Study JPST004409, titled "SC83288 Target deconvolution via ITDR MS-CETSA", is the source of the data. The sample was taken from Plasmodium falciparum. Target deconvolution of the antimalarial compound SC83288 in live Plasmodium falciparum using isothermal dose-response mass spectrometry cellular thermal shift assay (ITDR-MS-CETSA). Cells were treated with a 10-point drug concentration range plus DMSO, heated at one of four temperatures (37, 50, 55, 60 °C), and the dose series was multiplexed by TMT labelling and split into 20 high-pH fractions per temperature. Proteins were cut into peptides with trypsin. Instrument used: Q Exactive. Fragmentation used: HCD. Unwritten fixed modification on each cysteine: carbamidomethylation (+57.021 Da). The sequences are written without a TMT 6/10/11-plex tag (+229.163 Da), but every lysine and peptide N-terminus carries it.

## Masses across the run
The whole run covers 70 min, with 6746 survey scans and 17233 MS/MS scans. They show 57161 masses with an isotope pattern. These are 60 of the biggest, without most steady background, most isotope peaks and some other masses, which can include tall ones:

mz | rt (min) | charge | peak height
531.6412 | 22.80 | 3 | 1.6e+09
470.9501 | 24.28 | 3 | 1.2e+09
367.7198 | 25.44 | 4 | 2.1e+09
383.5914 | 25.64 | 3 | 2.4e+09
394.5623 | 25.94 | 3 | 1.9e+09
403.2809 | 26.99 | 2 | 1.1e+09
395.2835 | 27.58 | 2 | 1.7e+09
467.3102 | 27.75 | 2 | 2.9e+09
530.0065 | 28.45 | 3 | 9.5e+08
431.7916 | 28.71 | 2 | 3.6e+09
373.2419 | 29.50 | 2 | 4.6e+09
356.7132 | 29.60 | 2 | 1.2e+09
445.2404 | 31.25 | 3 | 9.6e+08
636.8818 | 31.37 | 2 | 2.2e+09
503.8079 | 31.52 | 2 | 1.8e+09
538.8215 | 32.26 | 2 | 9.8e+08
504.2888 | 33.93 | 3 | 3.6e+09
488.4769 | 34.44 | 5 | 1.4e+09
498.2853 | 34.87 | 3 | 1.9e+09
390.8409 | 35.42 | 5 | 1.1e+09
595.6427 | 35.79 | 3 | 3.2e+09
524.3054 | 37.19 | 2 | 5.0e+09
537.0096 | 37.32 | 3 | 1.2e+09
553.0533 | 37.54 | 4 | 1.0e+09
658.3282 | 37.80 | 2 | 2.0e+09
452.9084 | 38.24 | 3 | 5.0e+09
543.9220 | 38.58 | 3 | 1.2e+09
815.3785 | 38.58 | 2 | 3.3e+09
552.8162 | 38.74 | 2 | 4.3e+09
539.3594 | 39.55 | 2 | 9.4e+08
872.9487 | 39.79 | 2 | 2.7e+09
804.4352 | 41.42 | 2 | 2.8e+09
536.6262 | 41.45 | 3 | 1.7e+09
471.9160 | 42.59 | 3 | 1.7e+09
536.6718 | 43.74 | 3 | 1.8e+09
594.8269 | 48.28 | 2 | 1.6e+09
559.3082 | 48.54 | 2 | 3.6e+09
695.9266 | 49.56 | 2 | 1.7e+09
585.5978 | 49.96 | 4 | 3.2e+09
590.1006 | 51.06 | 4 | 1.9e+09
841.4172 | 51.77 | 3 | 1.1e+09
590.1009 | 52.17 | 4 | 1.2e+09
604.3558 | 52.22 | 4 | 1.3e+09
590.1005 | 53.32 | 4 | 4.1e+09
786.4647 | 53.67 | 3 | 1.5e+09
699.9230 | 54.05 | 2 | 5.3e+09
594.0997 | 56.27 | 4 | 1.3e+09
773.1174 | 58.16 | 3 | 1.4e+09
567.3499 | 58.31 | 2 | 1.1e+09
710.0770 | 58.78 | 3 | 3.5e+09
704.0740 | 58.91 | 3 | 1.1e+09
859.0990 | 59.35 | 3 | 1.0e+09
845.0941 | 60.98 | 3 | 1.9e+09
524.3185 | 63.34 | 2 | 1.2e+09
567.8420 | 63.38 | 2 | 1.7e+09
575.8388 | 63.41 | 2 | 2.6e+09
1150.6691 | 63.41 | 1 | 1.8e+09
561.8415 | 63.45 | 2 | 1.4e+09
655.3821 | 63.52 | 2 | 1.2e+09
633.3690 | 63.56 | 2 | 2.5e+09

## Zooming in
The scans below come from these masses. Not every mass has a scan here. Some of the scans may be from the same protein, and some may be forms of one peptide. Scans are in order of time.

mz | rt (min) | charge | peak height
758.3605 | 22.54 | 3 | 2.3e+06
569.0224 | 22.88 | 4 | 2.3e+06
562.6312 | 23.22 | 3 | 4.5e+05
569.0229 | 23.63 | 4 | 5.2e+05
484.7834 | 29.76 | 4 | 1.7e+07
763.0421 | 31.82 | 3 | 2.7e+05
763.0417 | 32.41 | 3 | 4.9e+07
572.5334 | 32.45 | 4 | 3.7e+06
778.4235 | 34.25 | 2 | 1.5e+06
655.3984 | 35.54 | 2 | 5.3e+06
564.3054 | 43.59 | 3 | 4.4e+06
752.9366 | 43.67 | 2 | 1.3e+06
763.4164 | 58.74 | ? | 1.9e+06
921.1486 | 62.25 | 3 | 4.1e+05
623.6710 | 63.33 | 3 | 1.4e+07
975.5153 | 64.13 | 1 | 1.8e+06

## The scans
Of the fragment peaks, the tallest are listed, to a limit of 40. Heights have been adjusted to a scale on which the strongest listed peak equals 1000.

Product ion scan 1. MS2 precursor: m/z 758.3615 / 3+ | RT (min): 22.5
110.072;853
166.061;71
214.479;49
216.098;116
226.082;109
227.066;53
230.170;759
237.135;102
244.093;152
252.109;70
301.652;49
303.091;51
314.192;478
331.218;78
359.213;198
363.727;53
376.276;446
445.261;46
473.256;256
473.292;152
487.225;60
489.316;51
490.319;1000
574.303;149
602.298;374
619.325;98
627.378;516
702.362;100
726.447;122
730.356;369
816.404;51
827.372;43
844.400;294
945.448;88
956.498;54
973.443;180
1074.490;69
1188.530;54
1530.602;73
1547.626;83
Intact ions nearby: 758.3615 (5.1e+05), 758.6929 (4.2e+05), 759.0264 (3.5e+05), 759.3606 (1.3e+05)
Fragment assignments: {"376.276": "y1", "490.319": "y2", "627.378": "y3", "314.192": "y3²⁺", "726.447": "y4", "363.727": "y4²⁺", "956.498": "y6", "359.213": "b1", "473.256": "b2", "602.298": "b3", "730.356": "b4", "844.400": "b5", "973.443": "b6", "1074.490": "b7", "1188.530": "b8", "1547.626": "b11", "473.292": "y2-NH3", "827.372": "b5-NH3", "1530.602": "b11-NH3", "331.218": "a1", "445.261": "a2", "574.303": "a3", "702.362": "a4", "816.404": "a5", "945.448": "a6", "216.098": "internal TN", "226.082": "internal NE-H2O", "237.135": "internal VH", "244.093": "internal NE", "252.109": "internal HN", "110.072": "imm(H)", "230.170": "cleaved tag"}
Top hit: ENEQNETNEN[Deamidated]DVHNK
Certainty: fairly confident, 95%
Source protein: Cell division cycle protein 48 homologue, putative (PF3D7_0619400, C6KT34)

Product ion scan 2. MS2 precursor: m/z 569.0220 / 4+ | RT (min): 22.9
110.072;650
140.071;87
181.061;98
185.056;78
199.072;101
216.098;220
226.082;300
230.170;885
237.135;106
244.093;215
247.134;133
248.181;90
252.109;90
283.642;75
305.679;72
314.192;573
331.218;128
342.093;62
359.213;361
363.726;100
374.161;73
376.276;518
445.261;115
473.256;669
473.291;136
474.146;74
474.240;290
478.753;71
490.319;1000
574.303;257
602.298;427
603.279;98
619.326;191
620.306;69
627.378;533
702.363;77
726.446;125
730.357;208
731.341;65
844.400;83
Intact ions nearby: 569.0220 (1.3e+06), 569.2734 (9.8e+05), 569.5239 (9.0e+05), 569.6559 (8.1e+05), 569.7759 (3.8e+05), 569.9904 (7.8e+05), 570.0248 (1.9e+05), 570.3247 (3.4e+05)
The same neutral mass as scan 1, at another charge and at about the same time. The peaks in common include scan 1's b4, b5, y1, y2, y3, y3²⁺, y4 and y4²⁺.
Fragment assignments: {"376.276": "y1", "490.319": "y2", "627.378": "y3", "314.192": "y3²⁺", "726.446": "y4", "363.726": "y4²⁺", "478.753": "y6²⁺", "359.213": "b1", "473.256": "b2", "602.298": "b3", "730.357": "b4", "844.400": "b5", "473.291": "y2-NH3", "305.679": "y3-NH3²⁺", "331.218": "a1", "445.261": "a2", "574.303": "a3", "702.363": "a4", "216.098": "internal TN", "226.082": "internal NE-H2O", "237.135": "internal VH", "244.093": "internal NE", "252.109": "internal HN", "474.146": "internal NEN[Deamidated]D", "110.072": "imm(H)", "230.170": "cleaved tag"}
Top hit: ENEQNETNEN[Deamidated]DVHNK
Certainty: leaning, 75%
Other contenders: ENEQNETN[Deamidated]ENDVHNK (doubtful, 15%)
Source protein: Cell division cycle protein 48 homologue, putative (PF3D7_0619400, C6KT34)

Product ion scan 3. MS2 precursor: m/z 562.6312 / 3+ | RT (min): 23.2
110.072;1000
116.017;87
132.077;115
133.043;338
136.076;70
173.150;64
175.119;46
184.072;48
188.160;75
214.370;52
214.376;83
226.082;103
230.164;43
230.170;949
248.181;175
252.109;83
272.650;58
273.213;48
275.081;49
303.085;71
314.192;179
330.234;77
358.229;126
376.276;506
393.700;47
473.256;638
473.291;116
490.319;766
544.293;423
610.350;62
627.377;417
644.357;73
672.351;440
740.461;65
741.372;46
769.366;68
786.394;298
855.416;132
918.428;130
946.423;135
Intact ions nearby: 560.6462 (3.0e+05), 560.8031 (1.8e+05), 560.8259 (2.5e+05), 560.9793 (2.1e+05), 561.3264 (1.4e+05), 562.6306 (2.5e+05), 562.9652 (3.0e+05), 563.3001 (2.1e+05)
Fragment assignments: {"376.276": "y1", "490.319": "y2", "627.377": "y3", "314.192": "y3²⁺", "740.461": "y4", "358.229": "b1", "473.256": "b2", "544.293": "b3", "672.351": "b4", "786.394": "b5", "946.423": "b6", "473.291": "y2-NH3", "610.350": "y3-NH3", "769.366": "b5-NH3", "330.234": "a1", "644.357": "a4", "918.428": "a6", "252.109": "internal HN", "275.081": "internal NC", "110.072": "imm(H)", "133.043": "imm(C(cam))", "230.170": "cleaved tag"}
Top hit: QDAQNCIHNK
Certainty: confident, 99%
Source protein: Pre-mRNA-processing factor 6, putative (PF3D7_1110200, Q8IIR0)

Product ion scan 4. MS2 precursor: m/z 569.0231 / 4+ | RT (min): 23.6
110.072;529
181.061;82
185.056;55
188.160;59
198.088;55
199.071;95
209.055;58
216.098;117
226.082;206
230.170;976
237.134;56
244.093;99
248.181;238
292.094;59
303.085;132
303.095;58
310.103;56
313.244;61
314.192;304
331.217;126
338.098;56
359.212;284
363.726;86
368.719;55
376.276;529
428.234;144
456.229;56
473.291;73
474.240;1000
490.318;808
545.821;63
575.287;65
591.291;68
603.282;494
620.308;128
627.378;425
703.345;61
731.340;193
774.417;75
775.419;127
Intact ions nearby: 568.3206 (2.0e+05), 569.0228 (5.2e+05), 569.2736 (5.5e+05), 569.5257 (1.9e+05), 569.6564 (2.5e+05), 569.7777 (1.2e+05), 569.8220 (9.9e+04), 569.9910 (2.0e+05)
Same neutral mass as scan 1, at another charge. A modification may sit on another residue here, which would move the fragments between the two sites. The peaks in common include that scan's b1, y1, y2, y3, y3²⁺ and y4²⁺.
Fragment assignments: {"376.276": "y1", "490.318": "y2", "627.378": "y3", "314.192": "y3²⁺", "363.726": "y4²⁺", "359.212": "b1", "474.240": "b2", "603.282": "b3", "731.340": "b4", "473.291": "y2-NH3", "591.291": "y8-NH3²⁺", "456.229": "b2-H2O", "331.217": "a1", "575.287": "a3", "703.345": "a4", "198.088": "internal TN-H2O", "216.098": "internal TN", "226.082": "internal NE-H2O", "237.134": "internal VH", "244.093": "internal NE", "110.072": "imm(H)", "230.170": "cleaved tag"}
Top hit: EN[Deamidated]EQNETNENDVHNK
Certainty: confident, 99%
Source protein: Cell division cycle protein 48 homologue, putative (PF3D7_0619400, C6KT34)

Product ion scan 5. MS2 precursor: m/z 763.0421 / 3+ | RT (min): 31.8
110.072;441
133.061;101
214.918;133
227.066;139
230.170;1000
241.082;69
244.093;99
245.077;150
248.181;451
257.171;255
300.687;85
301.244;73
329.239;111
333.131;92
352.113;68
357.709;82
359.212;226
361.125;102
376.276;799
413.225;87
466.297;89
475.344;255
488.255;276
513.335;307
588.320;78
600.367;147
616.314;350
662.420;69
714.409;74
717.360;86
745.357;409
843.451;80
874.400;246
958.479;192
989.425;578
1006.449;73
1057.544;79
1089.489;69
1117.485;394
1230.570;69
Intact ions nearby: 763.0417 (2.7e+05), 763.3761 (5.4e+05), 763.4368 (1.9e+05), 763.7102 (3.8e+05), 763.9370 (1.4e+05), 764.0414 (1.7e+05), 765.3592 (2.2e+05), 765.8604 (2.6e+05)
Fragment assignments: {"376.276": "y1", "513.335": "y2", "257.171": "y2²⁺", "600.367": "y3", "300.687": "y3²⁺", "714.409": "y4", "357.709": "y4²⁺", "843.451": "y5", "958.479": "y6", "1057.544": "y7", "359.212": "b1", "488.255": "b2", "616.314": "b3", "745.357": "b4", "874.400": "b5", "989.425": "b6", "1117.485": "b7", "1230.570": "b8", "413.225": "y5-H2O²⁺", "588.320": "a3", "717.360": "a4", "1089.489": "a7", "227.066": "internal ED-H2O", "244.093": "internal DQ", "245.077": "internal ED", "110.072": "imm(H)", "230.170": "cleaved tag"}
Top hit: EEQEEDQLVDENSHK
Certainty: confident, 99%
Source protein: SRAP domain-containing protein, putative (PF3D7_1202100.1, Q8I624)

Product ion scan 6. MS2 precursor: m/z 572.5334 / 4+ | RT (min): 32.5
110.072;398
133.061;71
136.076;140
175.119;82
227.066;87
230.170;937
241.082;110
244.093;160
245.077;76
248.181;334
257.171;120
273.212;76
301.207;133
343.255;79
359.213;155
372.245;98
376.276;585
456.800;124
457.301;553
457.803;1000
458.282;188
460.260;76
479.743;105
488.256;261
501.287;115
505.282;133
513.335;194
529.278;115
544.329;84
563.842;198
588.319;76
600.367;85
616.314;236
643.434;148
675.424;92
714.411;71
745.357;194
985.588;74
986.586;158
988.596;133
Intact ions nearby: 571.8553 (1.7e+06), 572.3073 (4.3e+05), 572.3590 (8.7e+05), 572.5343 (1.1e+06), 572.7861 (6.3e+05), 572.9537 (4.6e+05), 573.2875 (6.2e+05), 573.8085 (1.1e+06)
Same neutral mass as scan 5, at another charge. Shared peaks include that scan's b2, b3, b4, y1, y2, y2²⁺, y3 and y4.
Fragment assignments: {"376.276": "y1", "513.335": "y2", "257.171": "y2²⁺", "600.367": "y3", "714.411": "y4", "479.743": "y6²⁺", "529.278": "y7²⁺", "359.213": "b1", "488.256": "b2", "616.314": "b3", "745.357": "b4", "460.260": "a2", "588.319": "a3", "110.072": "imm(H)", "230.170": "cleaved tag"}
Top hit: EEQEEDQLVDENSHK
Certainty: confident, 99%
Source protein: SRAP domain-containing protein, putative (PF3D7_1202100.1, Q8I624)

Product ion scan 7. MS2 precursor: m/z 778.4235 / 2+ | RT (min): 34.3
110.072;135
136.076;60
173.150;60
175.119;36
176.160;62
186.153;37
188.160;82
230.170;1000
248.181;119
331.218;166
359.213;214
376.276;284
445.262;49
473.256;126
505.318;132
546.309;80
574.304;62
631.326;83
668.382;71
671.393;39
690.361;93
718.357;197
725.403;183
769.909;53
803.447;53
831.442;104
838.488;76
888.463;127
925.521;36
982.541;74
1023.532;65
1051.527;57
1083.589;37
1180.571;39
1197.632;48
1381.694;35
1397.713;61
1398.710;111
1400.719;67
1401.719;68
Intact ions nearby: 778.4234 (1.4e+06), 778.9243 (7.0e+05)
Fragment assignments: {"376.276": "y1", "505.318": "y2", "668.382": "y3", "725.403": "y4", "838.488": "y5", "925.521": "y6", "982.541": "y7", "1083.589": "y8", "1197.632": "y9", "359.213": "b1", "473.256": "b2", "574.304": "b3", "631.326": "b4", "718.357": "b5", "831.442": "b6", "888.463": "b7", "1051.527": "b8", "1180.571": "b9", "331.218": "a1", "445.262": "a2", "546.309": "a3", "690.361": "a5", "803.447": "a6", "1023.532": "a8", "769.909": "precursor-NH3²⁺", "136.076": "imm(Y)", "230.170": "cleaved tag"}
Top hit: ENTGSLGYEK
Certainty: confident, 99%
Source protein: Replication termination factor, putative (PF3D7_0926900, Q8I2P0)

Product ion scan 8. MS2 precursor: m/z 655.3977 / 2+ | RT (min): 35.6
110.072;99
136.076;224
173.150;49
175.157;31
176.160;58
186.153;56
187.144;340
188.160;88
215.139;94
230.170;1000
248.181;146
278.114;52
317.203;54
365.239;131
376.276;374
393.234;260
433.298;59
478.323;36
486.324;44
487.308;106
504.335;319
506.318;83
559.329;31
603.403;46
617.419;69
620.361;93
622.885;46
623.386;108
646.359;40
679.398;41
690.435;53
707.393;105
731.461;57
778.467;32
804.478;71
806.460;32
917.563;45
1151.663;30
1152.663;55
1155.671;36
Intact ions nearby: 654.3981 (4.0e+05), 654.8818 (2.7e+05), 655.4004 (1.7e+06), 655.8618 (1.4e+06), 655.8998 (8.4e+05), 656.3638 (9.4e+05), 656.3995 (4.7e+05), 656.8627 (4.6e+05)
Fragment assignments: {"376.276": "y1", "504.335": "y2", "603.403": "y3", "690.435": "y4", "804.478": "y5", "917.563": "y6", "393.234": "b1", "506.318": "b2", "620.361": "b3", "707.393": "b4", "806.460": "b5", "486.324": "y2-H2O", "487.308": "y2-NH3", "365.239": "a1", "478.323": "a2", "679.398": "a4", "778.467": "a5", "136.076": "imm(Y)", "230.170": "cleaved tag"}
Top hit: YINSVQK
Certainty: fairly confident, 95%
Source protein: Uncharacterized protein (PF3D7_1449800, Q8IKX7)

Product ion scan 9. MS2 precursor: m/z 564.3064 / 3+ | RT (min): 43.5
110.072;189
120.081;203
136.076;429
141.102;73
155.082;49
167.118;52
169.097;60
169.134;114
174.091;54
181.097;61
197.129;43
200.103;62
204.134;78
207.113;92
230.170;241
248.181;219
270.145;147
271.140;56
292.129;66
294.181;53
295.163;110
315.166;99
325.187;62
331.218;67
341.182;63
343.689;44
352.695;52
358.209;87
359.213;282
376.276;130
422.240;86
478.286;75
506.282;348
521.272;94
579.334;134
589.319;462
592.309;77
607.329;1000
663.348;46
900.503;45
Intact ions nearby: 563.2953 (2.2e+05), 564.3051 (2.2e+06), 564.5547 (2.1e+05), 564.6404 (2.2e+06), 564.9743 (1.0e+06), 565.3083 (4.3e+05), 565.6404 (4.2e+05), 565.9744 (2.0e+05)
Fragment assignments: nothing assigned
Top hit: no reliable match

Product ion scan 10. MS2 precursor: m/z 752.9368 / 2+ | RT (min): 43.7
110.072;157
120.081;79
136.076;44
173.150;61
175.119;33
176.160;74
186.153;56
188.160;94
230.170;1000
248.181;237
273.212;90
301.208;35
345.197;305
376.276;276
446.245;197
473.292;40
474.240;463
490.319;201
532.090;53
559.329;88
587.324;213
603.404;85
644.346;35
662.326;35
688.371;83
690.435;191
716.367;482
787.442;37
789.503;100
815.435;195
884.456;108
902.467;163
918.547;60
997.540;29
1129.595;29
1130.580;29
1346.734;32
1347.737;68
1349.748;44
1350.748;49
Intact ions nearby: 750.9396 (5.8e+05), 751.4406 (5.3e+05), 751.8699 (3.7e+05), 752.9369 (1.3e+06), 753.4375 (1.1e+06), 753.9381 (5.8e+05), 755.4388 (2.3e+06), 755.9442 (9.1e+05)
Fragment assignments: {"376.276": "y1", "490.319": "y2", "603.404": "y3", "690.435": "y4", "789.503": "y5", "918.547": "y6", "345.197": "b1", "474.240": "b2", "587.324": "b3", "716.367": "b4", "815.435": "b5", "902.467": "b6", "1129.595": "b8", "473.292": "y2-NH3", "884.456": "b6-H2O", "997.540": "b7-H2O", "446.245": "a2", "559.329": "a3", "688.371": "a4", "787.442": "a5", "230.170": "cleaved tag"}
Top hit: DEIEVSINK
Certainty: confident, 99%
Source protein: Uncharacterized protein (PF3D7_0507800, Q8I425)

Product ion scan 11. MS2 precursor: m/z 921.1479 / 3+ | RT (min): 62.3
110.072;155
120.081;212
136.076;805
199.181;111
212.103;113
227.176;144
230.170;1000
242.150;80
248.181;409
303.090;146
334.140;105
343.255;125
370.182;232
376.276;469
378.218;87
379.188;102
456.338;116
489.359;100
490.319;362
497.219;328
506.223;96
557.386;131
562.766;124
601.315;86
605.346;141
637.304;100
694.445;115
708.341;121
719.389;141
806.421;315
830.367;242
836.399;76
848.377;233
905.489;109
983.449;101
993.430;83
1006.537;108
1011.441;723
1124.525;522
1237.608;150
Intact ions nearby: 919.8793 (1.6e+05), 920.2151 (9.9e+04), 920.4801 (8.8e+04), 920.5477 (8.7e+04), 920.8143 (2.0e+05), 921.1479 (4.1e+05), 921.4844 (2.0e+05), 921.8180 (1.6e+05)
Fragment assignments: {"376.276": "y1", "490.319": "y2", "605.346": "y3", "719.389": "y4", "806.421": "y5", "905.489": "y6", "1006.537": "y7", "601.315": "b3", "848.377": "b5", "1011.441": "b6", "1124.525": "b7", "1237.608": "b8", "830.367": "b5-H2O", "993.430": "b6-H2O", "983.449": "a6", "199.181": "internal II-CO", "227.176": "internal II", "242.150": "internal LAG", "136.076": "imm(Y)", "230.170": "cleaved tag"}
Top hit: QENCSYIILAGLYTVSNDNK isolated at M+1
Certainty: confident, 99%
Source protein: SRAP domain-containing protein, putative (PF3D7_1202100.1, Q8I624)

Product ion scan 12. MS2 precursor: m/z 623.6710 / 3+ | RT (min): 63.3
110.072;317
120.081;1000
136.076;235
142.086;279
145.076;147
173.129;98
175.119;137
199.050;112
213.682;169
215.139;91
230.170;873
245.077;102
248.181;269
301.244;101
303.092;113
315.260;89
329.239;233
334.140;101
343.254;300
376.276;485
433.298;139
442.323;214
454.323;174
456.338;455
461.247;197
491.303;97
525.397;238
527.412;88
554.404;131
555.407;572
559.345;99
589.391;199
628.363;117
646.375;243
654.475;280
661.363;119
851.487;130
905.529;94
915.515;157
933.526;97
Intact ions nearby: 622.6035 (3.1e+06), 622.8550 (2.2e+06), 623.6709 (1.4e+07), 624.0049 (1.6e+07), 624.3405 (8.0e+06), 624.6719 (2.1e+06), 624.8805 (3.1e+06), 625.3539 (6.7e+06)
Fragment assignments: {"175.119": "y1", "461.247": "y4", "661.363": "y6", "329.239": "b1", "442.323": "b2", "589.391": "b3", "851.487": "b5", "301.244": "a1", "120.081": "imm(F)", "230.170": "cleaved tag"}
Top hit: VLFFDELDSIGTQR
Certainty: confident, 99%
Source protein: Cell division cycle protein 48 homologue, putative (PF3D7_0619400, C6KT34)

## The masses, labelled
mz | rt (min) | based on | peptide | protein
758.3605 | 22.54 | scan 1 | ENEQNETNEN[Deamidated]DVHNK | Cell division cycle protein 48 homologue, putative (C6KT34)
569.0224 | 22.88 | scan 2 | ENEQNETNEN[Deamidated]DVHNK (site uncertain) | Cell division cycle protein 48 homologue, putative (C6KT34)
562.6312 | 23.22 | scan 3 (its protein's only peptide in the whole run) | QDAQNCIHNK | Pre-mRNA-processing factor 6, putative (Q8IIR0) (rests on one peptide)
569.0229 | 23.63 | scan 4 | EN[Deamidated]EQNETNENDVHNK | Cell division cycle protein 48 homologue, putative (C6KT34)
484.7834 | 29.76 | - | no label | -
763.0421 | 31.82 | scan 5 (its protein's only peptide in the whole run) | EEQEEDQLVDENSHK | SRAP domain-containing protein, putative (Q8I624) (rests on one peptide)
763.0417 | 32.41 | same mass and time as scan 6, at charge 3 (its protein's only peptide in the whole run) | EEQEEDQLVDENSHK | SRAP domain-containing protein, putative (Q8I624) (rests on one peptide)
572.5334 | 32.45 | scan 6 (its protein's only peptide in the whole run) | EEQEEDQLVDENSHK | SRAP domain-containing protein, putative (Q8I624) (rests on one peptide)
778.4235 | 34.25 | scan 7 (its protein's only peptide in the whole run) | ENTGSLGYEK | Replication termination factor, putative (Q8I2P0) (rests on one peptide)
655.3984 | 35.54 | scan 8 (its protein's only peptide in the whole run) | YINSVQK | Uncharacterized protein (Q8IKX7) (rests on one peptide)
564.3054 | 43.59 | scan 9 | no label | -
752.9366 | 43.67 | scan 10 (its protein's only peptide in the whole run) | DEIEVSINK | Uncharacterized protein (Q8I425) (rests on one peptide)
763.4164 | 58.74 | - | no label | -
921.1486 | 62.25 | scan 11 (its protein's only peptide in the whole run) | QENCSYIILAGLYTVSNDNK isolated at M+1 | SRAP domain-containing protein, putative (Q8I624) (rests on one peptide)
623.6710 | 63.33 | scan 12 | VLFFDELDSIGTQR | Cell division cycle protein 48 homologue, putative (C6KT34)
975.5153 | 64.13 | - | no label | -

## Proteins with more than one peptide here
- Scans 1, 2, 4 and 12: 2 peptides of Cell division cycle protein 48 homologue, putative (PF3D7_0619400, C6KT34). These scans cover residues 576-589 and 724-738 of its 828 residues.
- Scans 5, 6 and 11: 2 peptides of SRAP domain-containing protein, putative (PF3D7_1202100.1, Q8I624). These scans cover residues 237-251 and 288-307 of its 401 residues.